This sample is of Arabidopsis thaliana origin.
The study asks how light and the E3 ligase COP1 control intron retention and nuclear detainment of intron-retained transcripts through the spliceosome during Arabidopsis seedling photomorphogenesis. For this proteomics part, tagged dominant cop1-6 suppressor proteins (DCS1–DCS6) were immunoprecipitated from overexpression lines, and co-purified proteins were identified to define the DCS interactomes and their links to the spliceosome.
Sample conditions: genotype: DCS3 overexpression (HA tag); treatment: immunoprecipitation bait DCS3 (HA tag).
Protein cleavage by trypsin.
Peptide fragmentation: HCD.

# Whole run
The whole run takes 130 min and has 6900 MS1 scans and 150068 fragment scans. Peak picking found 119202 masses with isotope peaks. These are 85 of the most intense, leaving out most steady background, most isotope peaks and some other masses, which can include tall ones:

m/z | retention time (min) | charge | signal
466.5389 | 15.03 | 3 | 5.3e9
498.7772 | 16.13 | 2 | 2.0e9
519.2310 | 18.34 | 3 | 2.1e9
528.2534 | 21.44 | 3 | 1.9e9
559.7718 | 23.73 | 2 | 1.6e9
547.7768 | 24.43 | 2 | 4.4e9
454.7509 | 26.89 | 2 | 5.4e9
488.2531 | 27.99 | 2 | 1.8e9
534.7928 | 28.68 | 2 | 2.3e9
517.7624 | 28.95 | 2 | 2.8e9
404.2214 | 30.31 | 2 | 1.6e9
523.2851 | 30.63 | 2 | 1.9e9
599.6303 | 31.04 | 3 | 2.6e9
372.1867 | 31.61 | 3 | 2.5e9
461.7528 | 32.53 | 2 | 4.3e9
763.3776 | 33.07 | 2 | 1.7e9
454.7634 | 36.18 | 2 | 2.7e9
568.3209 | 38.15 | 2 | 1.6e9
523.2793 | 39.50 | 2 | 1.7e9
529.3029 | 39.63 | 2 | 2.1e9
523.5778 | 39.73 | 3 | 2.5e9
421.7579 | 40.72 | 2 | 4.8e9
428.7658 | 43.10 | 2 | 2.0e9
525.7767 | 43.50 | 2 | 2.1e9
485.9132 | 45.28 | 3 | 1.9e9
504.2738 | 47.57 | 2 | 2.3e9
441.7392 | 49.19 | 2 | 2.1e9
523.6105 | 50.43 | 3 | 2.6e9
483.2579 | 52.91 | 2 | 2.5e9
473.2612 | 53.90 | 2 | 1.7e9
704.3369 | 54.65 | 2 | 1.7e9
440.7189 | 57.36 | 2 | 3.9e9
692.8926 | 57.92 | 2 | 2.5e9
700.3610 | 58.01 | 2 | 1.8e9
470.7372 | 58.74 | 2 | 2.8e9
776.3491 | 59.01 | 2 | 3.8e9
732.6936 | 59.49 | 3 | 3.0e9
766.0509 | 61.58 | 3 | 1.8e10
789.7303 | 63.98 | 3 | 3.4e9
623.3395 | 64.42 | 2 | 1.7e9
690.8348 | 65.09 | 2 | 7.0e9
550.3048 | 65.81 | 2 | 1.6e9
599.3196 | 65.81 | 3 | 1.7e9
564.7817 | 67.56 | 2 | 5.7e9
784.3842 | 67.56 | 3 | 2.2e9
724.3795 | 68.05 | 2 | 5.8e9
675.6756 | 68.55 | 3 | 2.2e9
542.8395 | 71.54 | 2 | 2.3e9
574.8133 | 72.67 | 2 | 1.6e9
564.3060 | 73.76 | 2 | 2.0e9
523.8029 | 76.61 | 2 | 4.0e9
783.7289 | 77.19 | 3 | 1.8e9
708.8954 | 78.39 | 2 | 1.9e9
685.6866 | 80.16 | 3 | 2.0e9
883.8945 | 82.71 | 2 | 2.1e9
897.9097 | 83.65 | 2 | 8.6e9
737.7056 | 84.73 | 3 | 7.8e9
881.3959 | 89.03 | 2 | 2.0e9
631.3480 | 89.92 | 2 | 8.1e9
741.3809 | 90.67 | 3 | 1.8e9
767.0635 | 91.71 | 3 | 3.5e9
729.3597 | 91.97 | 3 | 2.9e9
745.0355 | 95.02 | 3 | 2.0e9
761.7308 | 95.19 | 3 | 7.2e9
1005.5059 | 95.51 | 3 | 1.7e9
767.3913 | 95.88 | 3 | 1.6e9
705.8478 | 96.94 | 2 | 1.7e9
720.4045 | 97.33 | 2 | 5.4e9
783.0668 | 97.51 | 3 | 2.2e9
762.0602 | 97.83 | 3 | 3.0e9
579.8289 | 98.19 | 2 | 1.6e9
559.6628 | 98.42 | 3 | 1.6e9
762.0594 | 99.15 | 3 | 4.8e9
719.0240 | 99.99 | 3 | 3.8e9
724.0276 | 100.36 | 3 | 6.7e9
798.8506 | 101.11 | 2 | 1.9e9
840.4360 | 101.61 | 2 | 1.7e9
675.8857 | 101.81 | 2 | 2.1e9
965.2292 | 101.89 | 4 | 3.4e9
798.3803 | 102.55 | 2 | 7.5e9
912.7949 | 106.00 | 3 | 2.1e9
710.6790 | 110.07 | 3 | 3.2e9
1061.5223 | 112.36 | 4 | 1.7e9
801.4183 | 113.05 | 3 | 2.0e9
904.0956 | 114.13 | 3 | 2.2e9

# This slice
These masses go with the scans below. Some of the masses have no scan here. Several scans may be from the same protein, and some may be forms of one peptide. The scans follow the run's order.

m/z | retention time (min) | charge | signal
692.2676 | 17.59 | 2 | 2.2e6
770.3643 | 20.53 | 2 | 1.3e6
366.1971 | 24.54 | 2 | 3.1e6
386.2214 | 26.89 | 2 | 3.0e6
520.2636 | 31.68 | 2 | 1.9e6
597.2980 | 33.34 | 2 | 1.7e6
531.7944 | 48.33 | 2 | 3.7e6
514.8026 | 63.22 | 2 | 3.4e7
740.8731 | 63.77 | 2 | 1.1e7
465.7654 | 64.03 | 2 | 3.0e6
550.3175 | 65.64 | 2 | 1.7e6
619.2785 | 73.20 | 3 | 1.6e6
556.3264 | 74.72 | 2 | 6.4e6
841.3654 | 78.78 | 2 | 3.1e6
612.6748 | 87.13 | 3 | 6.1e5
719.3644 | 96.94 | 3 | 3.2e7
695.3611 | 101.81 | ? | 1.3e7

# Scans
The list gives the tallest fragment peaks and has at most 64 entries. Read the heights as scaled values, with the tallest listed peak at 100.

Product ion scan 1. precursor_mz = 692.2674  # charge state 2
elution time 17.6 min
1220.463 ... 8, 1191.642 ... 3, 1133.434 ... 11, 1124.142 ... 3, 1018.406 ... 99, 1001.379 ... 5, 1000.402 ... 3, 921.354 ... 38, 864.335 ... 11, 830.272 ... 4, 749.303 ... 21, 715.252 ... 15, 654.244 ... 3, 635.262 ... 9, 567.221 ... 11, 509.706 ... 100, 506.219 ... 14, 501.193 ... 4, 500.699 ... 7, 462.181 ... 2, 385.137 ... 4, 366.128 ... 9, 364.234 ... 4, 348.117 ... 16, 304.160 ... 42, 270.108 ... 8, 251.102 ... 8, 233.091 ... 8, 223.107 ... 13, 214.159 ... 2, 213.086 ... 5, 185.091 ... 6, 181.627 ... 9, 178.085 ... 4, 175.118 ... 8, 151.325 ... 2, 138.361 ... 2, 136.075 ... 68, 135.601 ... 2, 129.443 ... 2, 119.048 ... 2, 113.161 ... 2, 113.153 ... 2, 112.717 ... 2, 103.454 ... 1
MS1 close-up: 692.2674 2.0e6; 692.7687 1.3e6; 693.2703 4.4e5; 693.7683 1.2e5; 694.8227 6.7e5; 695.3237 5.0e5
Fragment ions: y9++ (509.706), y9 (1018.406), imm(Y) (136.075), y2 (304.160), y8 (921.354), y6 (749.303), b3-H2O (348.117), y4 (506.219), a2 (223.107), y7 (864.335), y10++ (567.221), y10 (1133.434), y5 (635.262), b3 (366.128), b2 (251.102), b2-H2O (233.091), y1 (175.118), y11 (1220.463), DPG internal (270.108), y9-H2O++ (500.699), DP-CO internal (185.091), y9-NH3 (1001.379), DP internal (213.086), y9-NH3++ (501.193), DPGD internal (385.137), y9-H2O (1000.402)
Leading candidate: YSDPGDNESDER (99%)
From: Root phototropism protein 2 (RPT2, Q682S0)

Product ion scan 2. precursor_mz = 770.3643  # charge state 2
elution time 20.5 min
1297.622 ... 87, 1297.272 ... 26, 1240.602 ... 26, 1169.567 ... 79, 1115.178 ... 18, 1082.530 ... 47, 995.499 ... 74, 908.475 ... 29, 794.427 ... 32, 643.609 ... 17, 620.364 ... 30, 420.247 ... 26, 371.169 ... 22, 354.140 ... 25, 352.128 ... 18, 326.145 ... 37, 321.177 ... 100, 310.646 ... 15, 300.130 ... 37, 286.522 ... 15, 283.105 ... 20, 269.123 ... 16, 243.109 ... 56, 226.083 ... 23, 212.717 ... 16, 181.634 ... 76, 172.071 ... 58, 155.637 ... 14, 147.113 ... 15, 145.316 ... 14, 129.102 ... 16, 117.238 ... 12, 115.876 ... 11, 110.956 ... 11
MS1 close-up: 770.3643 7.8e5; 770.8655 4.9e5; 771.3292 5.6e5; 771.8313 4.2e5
Fragment ions: y3 (321.177), y14 (1297.622), y12 (1169.567), y10 (995.499), b2 (172.071), b3 (243.109), y11 (1082.530), b4 (300.130), y8 (794.427), y6 (620.364), y9 (908.475), y4 (420.247), y13 (1240.602), b5-NH3 (354.140), b3-NH3 (226.083), b5 (371.169), b4-NH3 (283.105), y1-H2O (129.102), y1 (147.113)
Leading candidate: NGAGASSSNSSSLVSSK (99%)
From: Root phototropism protein 2 (RPT2, Q682S0)

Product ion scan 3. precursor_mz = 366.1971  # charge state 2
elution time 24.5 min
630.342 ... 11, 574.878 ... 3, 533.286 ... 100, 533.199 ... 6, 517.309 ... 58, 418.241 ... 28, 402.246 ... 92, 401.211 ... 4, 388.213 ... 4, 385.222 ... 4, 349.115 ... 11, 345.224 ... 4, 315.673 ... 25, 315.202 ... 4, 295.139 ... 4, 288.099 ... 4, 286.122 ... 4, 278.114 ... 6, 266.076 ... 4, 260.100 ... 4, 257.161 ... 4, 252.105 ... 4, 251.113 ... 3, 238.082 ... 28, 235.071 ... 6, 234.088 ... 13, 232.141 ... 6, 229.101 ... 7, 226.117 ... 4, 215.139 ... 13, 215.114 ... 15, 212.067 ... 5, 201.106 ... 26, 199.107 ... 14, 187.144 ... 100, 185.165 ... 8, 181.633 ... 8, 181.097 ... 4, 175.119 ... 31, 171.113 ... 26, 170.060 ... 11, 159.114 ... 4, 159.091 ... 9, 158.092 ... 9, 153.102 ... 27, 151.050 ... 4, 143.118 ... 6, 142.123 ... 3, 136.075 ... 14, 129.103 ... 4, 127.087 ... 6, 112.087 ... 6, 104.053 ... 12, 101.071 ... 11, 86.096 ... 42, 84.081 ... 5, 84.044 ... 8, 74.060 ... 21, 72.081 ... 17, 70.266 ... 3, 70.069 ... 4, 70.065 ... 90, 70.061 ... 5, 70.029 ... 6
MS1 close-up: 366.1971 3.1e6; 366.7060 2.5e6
Fragment ions: y5 (533.286), y4 (402.246), imm(P) (70.065), imm(L/I) (86.096), y1 (175.119), a2 (171.113), PM-CO internal (201.106), y6++ (315.673), a1 (74.060), y2-NH3 (215.114), b2 (199.107), imm(M) (104.053), y6 (630.342), y1-NH3 (158.092), PM internal (229.101), y2 (232.141), imm(R-NH3) (112.087), y4-NH3 (385.222), b2-H2O (181.097), PMG internal (286.122), y3 (345.224)
Leading candidate: TPMGIGR (99%)
From: T19F6.7 protein (T19F6.7, O22978)

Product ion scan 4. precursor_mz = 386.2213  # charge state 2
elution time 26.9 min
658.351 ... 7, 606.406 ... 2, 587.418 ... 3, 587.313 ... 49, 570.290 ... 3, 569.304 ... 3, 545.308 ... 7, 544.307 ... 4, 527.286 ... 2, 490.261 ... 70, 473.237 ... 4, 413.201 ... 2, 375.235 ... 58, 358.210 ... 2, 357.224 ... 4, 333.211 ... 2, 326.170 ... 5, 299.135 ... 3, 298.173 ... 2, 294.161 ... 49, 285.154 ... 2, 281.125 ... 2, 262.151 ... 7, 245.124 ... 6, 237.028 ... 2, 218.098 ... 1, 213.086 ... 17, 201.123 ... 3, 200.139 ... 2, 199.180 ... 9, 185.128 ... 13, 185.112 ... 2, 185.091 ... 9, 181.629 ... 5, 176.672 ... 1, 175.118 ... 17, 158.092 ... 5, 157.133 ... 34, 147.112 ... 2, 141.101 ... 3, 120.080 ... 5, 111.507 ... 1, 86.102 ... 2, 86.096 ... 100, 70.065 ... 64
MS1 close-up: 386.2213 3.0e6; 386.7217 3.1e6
Fragment ions: imm(L/I) (86.096), y4 (490.261), imm(P) (70.065), y3 (375.235), y5 (587.313), y5++ (294.161), a2 (157.133), PD internal (213.086), y1 (175.118), b2 (185.128), PD-CO internal (185.091), y6 (658.351), y2 (262.151), y2-NH3 (245.124), PDL internal (326.170), y1-NH3 (158.092), y3-H2O (357.224), y4-NH3 (473.237), LS internal (201.123), y5-NH3 (570.290), y5-H2O (569.304), PDLS internal (413.201), y5-H2O++ (285.154), y3-NH3 (358.210)
Leading candidate: IAPDLSR (99%)
From: Dihydroorotate dehydrogenase (quinone), mitochondrial (PYRD, P32746)

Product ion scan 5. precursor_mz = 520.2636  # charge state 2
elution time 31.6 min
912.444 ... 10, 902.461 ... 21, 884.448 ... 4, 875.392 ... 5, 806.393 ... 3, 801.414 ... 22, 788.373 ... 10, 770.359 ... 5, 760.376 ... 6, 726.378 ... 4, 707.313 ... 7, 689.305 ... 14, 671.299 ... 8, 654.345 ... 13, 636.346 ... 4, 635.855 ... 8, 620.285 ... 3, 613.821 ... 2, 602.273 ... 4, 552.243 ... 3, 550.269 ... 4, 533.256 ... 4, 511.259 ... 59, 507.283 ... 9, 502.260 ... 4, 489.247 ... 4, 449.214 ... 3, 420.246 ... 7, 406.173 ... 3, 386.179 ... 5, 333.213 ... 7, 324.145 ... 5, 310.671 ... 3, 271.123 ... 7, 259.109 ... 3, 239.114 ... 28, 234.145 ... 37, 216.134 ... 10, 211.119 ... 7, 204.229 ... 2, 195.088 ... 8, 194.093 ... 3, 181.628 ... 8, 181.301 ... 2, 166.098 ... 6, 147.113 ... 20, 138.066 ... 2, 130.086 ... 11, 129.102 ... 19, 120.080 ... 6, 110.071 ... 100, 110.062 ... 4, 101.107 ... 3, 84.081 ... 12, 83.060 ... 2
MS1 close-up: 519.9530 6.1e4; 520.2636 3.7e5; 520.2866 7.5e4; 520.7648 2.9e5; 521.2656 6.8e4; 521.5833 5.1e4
Fragment ions: imm(H) (110.071), precursor-H2O++ (511.259), y2 (234.145), b2 (239.114), y7 (801.414), y8 (902.461), y1 (147.113), y1-H2O (129.102), b6-H2O (689.305), y6 (654.345), imm(K-NH3) (84.081), y1-NH3 (130.086), y2-H2O (216.134), b7-H2O (788.373), y5 (507.283), a2 (211.119), y4 (420.246), b6 (707.313), y3 (333.213), imm(F) (120.080), b3 (386.179), b5-H2O (602.273), y8-H2O (884.448), b4 (533.256), b5 (620.285), imm(K) (101.107)
Leading candidate: HTFFSSVSK (99%)
From: Root phototropism protein 2 (RPT2, Q682S0)

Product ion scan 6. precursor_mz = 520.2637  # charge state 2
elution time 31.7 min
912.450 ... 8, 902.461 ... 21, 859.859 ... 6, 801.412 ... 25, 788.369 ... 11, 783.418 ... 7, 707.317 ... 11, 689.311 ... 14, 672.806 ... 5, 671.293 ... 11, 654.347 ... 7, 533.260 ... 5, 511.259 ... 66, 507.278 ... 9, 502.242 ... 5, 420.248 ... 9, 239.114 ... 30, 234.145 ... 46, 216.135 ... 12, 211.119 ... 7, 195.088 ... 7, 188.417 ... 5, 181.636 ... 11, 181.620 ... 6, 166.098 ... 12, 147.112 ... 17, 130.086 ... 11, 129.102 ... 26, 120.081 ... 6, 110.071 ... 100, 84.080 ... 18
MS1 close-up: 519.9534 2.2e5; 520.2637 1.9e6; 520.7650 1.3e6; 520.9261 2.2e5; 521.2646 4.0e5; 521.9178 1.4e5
Same precursor as scan 5 and at about the same time. The peaks in common include that scan's b6, y1, y2, y4, y5, y6, y7 and y8.
Fragment ions: imm(H) (110.071), precursor-H2O++ (511.259), y2 (234.145), b2 (239.114), y1-H2O (129.102), y7 (801.412), y8 (902.461), imm(K-NH3) (84.080), y1 (147.112), b6-H2O (689.311), y2-H2O (216.135), b7-H2O (788.369), b6 (707.317), y1-NH3 (130.086), y4 (420.248), y5 (507.278), y6 (654.347), a2 (211.119), imm(F) (120.081)
Leading candidate: HTFFSSVSK (99%)
From: Root phototropism protein 2 (RPT2, Q682S0)

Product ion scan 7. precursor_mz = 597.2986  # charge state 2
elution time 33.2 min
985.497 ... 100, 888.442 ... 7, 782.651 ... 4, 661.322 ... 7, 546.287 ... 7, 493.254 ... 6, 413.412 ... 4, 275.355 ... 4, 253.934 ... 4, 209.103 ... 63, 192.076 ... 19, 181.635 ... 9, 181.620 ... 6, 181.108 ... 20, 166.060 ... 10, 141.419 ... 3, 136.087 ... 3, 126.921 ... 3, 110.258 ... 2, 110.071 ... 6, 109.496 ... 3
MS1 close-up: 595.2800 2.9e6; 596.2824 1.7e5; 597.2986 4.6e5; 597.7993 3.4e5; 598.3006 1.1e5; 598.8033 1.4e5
Fragment ions: y8 (985.497), b2 (209.103), a2 (181.108), y7 (888.442), y4 (546.287), y5 (661.322), y8++ (493.254), imm(H) (110.071)
Leading candidate: AHPNLDEIER (90%)
From: Root phototropism protein 2 (RPT2, Q682S0)

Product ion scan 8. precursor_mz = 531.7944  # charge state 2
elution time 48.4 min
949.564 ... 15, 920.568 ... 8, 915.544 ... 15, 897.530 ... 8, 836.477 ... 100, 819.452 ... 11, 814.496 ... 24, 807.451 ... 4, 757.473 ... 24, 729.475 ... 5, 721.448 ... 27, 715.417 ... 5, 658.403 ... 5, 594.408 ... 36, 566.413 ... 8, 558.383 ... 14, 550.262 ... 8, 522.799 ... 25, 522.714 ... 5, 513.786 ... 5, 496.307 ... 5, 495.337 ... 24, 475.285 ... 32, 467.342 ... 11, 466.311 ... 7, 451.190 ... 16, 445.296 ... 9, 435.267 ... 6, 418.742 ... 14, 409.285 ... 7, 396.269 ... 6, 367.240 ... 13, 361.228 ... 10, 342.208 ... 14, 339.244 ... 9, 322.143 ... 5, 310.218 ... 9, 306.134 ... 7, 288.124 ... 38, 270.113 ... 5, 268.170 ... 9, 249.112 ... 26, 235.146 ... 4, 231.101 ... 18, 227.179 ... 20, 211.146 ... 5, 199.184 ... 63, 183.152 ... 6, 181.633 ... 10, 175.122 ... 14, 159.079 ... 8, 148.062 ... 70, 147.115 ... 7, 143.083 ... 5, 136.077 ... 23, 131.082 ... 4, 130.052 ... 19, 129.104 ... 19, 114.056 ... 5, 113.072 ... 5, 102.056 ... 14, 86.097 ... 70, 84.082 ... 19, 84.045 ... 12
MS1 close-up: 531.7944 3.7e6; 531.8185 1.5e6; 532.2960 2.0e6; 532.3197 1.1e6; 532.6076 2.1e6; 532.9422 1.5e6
Fragment ions: imm(L/I) (86.097), y1 (148.062), y3-H2O (288.124), b6 (594.408), y2 (249.112), precursor-H2O++ (522.799), b8 (814.496), b7 (757.473), b5 (495.337), imm(Y) (136.077), imm(K-NH3) (84.082), y1-H2O (130.052), y2-H2O (231.101), y4-H2O (451.190), b9 (915.544), imm(E) (102.056), GPLV internal (367.240), imm(E-H2O) (84.045), a5 (467.342), PLV internal (310.218), GPL internal (268.170), GT internal (159.079), a6 (566.413), y5-H2O (550.262), b9-H2O (897.530), y3 (306.134), PLVV internal (409.285), b4 (396.269), PL-CO internal (183.152), YGT internal (322.143), PL internal (211.146), a7 (729.475), GT-CO internal (131.082)
Leading candidate: KGPLVVYGTE (99%)
From: Large ribosomal subunit protein uL4z (RPL4A, Q9SF40)

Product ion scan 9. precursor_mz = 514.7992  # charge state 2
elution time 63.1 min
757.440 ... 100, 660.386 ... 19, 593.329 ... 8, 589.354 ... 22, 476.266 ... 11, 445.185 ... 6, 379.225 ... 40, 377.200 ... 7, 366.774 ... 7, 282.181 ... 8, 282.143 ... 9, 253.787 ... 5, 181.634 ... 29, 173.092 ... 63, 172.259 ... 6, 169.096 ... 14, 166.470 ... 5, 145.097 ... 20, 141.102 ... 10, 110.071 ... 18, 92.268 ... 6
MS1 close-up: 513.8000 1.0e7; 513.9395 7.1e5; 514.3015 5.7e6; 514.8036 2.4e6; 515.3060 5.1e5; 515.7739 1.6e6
Fragment ions: y7 (757.440), b2 (173.092), y7++ (379.225), y5 (589.354), a2 (145.097), y6 (660.386), PA internal (169.096), y4 (476.266), PA-CO internal (141.102), PAL internal (282.181), y3 (377.200)
Leading candidate: TAVPALVMAR (99%)
From: Large ribosomal subunit protein uL4z (RPL4A, Q9SF40) (or a close relative)

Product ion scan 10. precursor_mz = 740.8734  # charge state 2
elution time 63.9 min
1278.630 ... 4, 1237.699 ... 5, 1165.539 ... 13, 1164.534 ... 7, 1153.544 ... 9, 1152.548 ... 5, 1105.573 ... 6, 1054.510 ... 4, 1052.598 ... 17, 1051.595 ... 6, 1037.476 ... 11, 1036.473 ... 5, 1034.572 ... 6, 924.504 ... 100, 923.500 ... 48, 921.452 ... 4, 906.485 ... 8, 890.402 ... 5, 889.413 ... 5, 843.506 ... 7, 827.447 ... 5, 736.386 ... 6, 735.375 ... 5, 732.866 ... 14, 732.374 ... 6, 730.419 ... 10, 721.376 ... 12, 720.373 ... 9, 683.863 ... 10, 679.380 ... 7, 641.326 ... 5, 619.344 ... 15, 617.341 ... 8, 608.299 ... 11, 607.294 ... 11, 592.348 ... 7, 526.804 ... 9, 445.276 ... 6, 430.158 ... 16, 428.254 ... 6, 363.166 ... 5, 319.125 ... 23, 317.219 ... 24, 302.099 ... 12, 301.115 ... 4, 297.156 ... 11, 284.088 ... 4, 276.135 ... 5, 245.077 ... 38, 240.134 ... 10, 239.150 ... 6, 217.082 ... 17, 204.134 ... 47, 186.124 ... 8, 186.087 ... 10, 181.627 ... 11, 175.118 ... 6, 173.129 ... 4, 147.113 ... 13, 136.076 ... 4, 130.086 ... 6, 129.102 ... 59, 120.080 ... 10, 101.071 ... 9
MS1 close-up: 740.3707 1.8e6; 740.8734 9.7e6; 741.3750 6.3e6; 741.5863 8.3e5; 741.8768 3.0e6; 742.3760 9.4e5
Fragment ions: y1-H2O (129.102), y8 (923.500), y2 (204.134), b2 (245.077), y3 (317.219), a2 (217.082), b4 (430.158), y1 (147.113), b3 (302.099), imm(F) (120.080), PFSFQI internal (720.373), imm(Q) (101.071), y2-H2O (186.124), y5 (592.348), y6 (679.380), b10 (1164.534), y4 (445.276), y1-NH3 (130.086), y9 (1051.595), y9-NH3 (1034.572), y4-NH3 (428.254), SFQ internal (363.166), b9 (1036.473), b8 (889.413), b3-H2O (284.088)
Leading candidate: DEGQKPFSFQIGK (99%)
From: Peptidyl-prolyl cis-trans isomerase FKBP12 (FKBP12, Q8LGG0)

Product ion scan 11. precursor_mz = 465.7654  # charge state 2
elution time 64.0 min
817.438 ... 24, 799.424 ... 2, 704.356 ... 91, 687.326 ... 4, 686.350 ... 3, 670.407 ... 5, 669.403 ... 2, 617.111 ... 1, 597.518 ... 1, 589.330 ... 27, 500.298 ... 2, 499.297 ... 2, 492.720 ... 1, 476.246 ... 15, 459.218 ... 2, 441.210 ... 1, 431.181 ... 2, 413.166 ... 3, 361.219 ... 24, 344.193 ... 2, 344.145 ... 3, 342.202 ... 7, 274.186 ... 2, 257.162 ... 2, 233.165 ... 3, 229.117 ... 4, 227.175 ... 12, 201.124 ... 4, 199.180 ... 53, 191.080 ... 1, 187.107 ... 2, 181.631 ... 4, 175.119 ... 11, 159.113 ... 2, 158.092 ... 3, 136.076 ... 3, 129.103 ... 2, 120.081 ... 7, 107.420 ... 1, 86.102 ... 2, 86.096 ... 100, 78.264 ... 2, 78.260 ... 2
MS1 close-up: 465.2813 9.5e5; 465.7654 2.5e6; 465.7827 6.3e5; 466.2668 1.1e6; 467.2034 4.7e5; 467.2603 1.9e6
Fragment ions: imm(L/I) (86.096), y6 (704.356), a2 (199.180), y5 (589.330), y7 (817.438), y3 (361.219), y4 (476.246), b2 (227.175), y1 (175.119), b3 (342.202), LD-CO internal (201.124), LD internal (229.117), y6-NH3 (687.326), y1-NH3 (158.092), DLD internal (344.145), y6-H2O (686.350), y4-NH3 (459.218), y3-NH3 (344.193), y7-H2O (799.424), y2 (274.186), y2-NH3 (257.162), SV-CO internal (159.113), SV internal (187.107)
Leading candidate: LLDLDSVR (99%)
From: Root phototropism protein 2 (RPT2, Q682S0)

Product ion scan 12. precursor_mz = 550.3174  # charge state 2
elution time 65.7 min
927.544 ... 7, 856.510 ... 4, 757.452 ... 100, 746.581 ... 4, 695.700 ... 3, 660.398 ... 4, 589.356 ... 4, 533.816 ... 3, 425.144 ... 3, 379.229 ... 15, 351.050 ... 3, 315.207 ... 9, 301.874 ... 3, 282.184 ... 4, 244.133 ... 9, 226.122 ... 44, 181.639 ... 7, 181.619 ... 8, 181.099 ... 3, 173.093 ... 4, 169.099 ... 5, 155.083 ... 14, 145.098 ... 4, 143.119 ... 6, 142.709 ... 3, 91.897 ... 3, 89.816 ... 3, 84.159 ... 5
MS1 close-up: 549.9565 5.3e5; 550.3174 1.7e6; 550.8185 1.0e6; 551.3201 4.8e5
Relative to scan 9, this peptide measures about 71.04 Da heavier. Shared peaks include scan 9's y5, y6, y7 and y7++. Moved by the same mass: scan 9's b2 to 244.133 (b3 here).
Fragment ions: y7 (757.452), b3-H2O (226.122), y7++ (379.229), b2-H2O (155.083), b3 (244.133), y9 (927.544), PA internal (169.099), y6 (660.398), a2 (145.098), y5 (589.356), y8 (856.510), b2 (173.093), PAL internal (282.184)
Leading candidate: ATAVPALVMAR (99%)
From: Large ribosomal subunit protein uL4z (RPL4A, Q9SF40) (or a close relative)

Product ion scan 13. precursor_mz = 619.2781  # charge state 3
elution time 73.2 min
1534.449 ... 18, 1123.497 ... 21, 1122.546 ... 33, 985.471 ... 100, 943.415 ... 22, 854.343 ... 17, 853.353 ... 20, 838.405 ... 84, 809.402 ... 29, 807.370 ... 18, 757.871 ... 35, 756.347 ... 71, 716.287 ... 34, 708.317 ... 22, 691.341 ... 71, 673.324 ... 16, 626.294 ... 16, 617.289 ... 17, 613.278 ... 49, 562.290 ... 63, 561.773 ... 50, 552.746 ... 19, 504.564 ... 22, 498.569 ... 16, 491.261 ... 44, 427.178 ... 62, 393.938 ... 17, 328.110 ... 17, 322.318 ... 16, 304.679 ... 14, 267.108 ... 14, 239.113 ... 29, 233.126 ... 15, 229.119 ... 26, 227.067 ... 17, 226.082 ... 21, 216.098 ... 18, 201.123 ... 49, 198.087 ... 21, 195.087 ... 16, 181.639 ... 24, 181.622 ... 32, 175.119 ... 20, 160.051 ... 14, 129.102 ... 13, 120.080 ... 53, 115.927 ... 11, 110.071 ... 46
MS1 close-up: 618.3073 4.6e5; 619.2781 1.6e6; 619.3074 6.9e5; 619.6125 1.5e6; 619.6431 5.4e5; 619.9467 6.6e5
Fragment ions: y8 (985.471), y7 (838.405), y6 (691.341), y12++ (756.347), y5 (562.290), b7-H2O++ (427.178), imm(F) (120.080), y9++ (561.773), precursor-H2O+++ (613.278), imm(H) (110.071), y4 (491.261), b6-H2O (716.287), y9 (1122.546), EH-CO internal (239.113), b2-H2O (226.082), b7-H2O (853.353), y1 (175.119), a2 (216.098), b7-NH3 (854.343), b3-NH3 (328.110), y10-H2O++ (617.289), b2-NH3 (227.067), y6-H2O (673.324), y10++ (626.294), EH internal (267.108)
Leading candidate: QDTPYEHFFEATNTR (99%)
From: T19F6.7 protein (T19F6.7, O22978)

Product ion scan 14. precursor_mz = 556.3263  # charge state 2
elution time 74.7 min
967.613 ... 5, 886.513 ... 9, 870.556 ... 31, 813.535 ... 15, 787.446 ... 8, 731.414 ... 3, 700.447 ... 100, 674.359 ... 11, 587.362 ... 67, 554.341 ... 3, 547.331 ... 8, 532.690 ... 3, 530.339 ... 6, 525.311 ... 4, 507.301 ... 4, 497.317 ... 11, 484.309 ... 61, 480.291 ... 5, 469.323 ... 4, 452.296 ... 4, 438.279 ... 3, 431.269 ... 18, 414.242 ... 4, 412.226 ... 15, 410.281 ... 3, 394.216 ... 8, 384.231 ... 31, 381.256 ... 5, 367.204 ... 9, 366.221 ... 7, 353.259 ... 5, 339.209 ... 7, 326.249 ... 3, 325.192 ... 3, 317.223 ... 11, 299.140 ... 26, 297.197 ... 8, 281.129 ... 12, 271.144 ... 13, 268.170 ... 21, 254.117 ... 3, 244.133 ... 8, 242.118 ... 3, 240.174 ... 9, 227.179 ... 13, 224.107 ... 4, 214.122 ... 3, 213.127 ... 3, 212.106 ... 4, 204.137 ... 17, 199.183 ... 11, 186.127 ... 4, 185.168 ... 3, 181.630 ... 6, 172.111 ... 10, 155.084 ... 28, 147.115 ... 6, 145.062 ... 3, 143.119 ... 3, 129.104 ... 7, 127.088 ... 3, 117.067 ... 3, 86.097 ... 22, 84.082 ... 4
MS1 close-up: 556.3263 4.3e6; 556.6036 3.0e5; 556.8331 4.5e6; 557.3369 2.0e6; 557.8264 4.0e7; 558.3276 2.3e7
Fragment ions: y7 (700.447), y6 (587.362), y10++ (484.309), a5 (384.231), y9 (870.556), GP internal (155.084), b4 (299.140), imm(L/I) (86.097), PGI internal (268.170), y4 (431.269), y2 (204.137), y8 (813.535), b5 (412.226), a4 (271.144), b4-H2O (281.129), a6 (497.317), y3 (317.223), b5-H2O (394.216), precursor-H2O++ (547.331), y1-H2O (129.104), y5 (530.339), y1 (147.115), PGIL internal (381.256), y10 (967.613), b6-H2O (507.301), y4-NH3 (414.242), imm(K-NH3) (84.082), b6 (525.311), GPG internal (212.106), b3-H2O (224.107), y2-H2O (186.127), GP-CO internal (127.088), PGILG internal (438.279), GPGI internal (325.192), b2 (145.062), a3 (214.122), a2 (117.067), b3 (242.118)
Leading candidate: SGPGILGVNLGK (99%)
From: Dihydroorotate dehydrogenase (quinone), mitochondrial (PYRD, P32746)
Probable co-eluting peptide: ILVLGLDNAGK/2 at m/z 556.84, with b2 (227.179), b3 (326.249), y7 (674.359), y8 (787.446), y9 (886.513)

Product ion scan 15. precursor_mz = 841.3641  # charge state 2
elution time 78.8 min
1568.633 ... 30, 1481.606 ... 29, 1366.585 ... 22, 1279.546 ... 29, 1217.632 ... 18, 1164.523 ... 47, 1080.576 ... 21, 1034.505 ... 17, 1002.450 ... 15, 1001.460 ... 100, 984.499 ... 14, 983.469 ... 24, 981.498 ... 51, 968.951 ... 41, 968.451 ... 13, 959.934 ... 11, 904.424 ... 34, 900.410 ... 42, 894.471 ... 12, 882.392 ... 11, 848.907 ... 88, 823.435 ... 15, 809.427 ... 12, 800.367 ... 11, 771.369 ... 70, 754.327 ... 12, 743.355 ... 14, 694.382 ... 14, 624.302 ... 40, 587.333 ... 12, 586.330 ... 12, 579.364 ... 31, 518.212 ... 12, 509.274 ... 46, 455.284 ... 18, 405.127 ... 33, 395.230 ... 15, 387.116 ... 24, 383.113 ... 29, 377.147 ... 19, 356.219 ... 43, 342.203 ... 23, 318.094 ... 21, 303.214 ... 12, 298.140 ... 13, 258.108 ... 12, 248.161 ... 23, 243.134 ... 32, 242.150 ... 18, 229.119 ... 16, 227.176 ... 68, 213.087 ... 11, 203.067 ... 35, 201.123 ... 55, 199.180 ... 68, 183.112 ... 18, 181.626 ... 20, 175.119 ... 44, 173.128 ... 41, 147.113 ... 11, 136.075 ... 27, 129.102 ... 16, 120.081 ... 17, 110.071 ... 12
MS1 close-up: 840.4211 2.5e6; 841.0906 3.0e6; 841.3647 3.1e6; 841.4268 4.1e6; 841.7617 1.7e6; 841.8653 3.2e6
Fragment ions: y8 (1001.460), y6 (771.369), b2 (201.123), y9 (1164.523), y4 (509.274), y7 (900.410), a2 (173.128), y5 (624.302), SD internal (203.067), SDSD internal (405.127), y13 (1568.633), y12 (1481.606), y10 (1279.546), imm(Y) (136.075), y2 (248.161), y11 (1366.585), DSD internal (318.094), FDN internal (377.147), b2-H2O (183.112), imm(F) (120.081), y1-H2O (129.102), y3 (395.230), b3-H2O (298.140), b5 (518.212), y1 (147.113), y7-H2O (882.392)
Leading candidate: ISDSDYTEFDNFTK (99%)
From: Large ribosomal subunit protein uL4z (RPL4A, Q9SF40) (or a close relative)

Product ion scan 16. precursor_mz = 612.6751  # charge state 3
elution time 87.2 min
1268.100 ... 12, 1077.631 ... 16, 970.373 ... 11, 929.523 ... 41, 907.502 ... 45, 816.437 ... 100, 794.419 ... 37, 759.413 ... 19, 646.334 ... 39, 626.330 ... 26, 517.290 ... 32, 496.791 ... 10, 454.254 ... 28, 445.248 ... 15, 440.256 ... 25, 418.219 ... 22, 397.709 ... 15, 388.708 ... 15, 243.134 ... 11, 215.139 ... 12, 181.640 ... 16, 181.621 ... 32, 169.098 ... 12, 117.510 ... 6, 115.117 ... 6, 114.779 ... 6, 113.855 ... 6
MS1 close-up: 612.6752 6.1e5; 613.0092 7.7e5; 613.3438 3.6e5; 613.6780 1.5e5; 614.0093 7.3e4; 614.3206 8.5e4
Fragment ions: y7 (816.437), b8 (907.502), y8 (929.523), y5 (646.334), b7 (794.419), y4 (517.290), b8++ (454.254), b5 (626.330), y3 (418.219), y6 (759.413), b8-H2O++ (445.248), b7-H2O++ (388.708), b7++ (397.709), PA internal (169.098), LE-CO internal (215.139), LE internal (243.134)
Leading candidate: EKRPDPAILGLEVWGR (99%)
From: Dihydroorotate dehydrogenase (quinone), mitochondrial (PYRD, P32746)

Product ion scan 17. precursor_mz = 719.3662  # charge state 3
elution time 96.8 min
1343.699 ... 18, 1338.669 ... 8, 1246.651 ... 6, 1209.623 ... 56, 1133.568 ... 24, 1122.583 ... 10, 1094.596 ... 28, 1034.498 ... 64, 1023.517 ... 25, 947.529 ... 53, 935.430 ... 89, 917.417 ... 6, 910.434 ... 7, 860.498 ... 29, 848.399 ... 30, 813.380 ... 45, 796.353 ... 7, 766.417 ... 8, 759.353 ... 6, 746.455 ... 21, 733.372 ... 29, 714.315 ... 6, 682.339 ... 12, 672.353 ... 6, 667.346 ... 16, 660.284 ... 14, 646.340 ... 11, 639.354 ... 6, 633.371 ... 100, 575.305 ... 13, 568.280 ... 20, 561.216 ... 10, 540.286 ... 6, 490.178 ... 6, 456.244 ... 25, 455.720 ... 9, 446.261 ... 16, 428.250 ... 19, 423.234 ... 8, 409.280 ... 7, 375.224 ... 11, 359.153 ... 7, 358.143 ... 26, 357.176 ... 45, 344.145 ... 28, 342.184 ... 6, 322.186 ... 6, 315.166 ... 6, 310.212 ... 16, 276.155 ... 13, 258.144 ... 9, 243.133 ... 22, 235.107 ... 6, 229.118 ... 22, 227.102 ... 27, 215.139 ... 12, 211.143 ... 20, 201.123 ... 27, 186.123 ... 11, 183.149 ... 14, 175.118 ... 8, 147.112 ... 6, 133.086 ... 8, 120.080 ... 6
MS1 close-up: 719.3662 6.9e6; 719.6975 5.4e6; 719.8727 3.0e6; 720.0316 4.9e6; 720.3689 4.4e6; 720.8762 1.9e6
Fragment ions: y9 (935.430), y10 (1034.498), b3 (357.176), b7 (813.380), y8 (848.399), y7 (733.372), a10 (1094.596), PE internal (227.102), VE-CO internal (201.123), PEM internal (358.143), b4 (456.244), b9 (1023.517), y11 (1133.568), VE internal (229.118), b2 (243.133), PEMPL internal (568.280), PL internal (211.143), y4-H2O (428.250), y13 (1343.699), PLV internal (310.212), y4 (446.261), PEMPLV internal (667.346), PL-CO internal (183.149), y5 (575.305), y2 (276.155), a2 (215.139), b6 (682.339), y6 (646.340), y3 (375.224), b10 (1122.583), y2-H2O (258.144), b8 (910.434), SAEA internal (359.153), b7-NH3 (796.353), PLVV internal (409.280), y9-H2O (917.417), y1 (147.112), y13++ (672.353), MPL internal (342.184), y12 (1246.651)
Leading candidate: IENVPEMPLVVSDSAEAVEK (99%)
From: Large ribosomal subunit protein uL4z (RPL4A, Q9SF40) (or a close relative)

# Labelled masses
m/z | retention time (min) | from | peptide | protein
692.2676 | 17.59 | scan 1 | YSDPGDNESDER | RPT2
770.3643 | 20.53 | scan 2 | NGAGASSSNSSSLVSSK | RPT2
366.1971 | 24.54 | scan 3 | TPMGIGR | T19F6.7
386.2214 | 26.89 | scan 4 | IAPDLSR | PYRD
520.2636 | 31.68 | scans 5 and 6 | HTFFSSVSK | RPT2
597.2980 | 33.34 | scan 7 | AHPNLDEIER | RPT2
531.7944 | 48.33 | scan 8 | KGPLVVYGTE | RPL4A
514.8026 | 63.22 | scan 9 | TAVPALVMAR | RPL4A (or a close relative)
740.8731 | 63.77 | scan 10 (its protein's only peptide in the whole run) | DEGQKPFSFQIGK | FKBP12 (rests on one peptide)
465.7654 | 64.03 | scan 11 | LLDLDSVR | RPT2
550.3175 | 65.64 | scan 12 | ATAVPALVMAR | RPL4A (or a close relative)
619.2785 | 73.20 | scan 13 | QDTPYEHFFEATNTR | T19F6.7
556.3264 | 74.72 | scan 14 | SGPGILGVNLGK | PYRD
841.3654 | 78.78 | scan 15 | ISDSDYTEFDNFTK | RPL4A (or a close relative)
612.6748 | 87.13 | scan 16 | EKRPDPAILGLEVWGR | PYRD
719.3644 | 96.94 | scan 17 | IENVPEMPLVVSDSAEAVEK | RPL4A (or a close relative)
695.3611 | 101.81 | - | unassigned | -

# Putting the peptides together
- Scans 1, 2, 5, 6, 7 and 11: 5 peptides of Root phototropism protein 2 (RPT2, Q682S0). These scans cover residues 244-255, 329-336, 419-428, 527-543 and 547-555 of its 593 residues.
- Scans 3 and 13: 2 peptides of T19F6.7 protein (T19F6.7, O22978). These scans cover residues 64-78 and 128-134 of its 157 residues.
- Scans 4, 14 and 16: 3 peptides of Dihydroorotate dehydrogenase (quinone), mitochondrial (PYRD, P32746). These scans cover residues 116-131, 235-246 and 320-326 of its 460 residues.
- Scans 8, 9, 12, 15 and 17: 5 peptides of Large ribosomal subunit protein uL4z (RPL4A, Q9SF40). These scans cover residues 135-145, 149-168, 210-219 and 387-400 of its 406 residues. 4 of the peptides could also come from a close relative.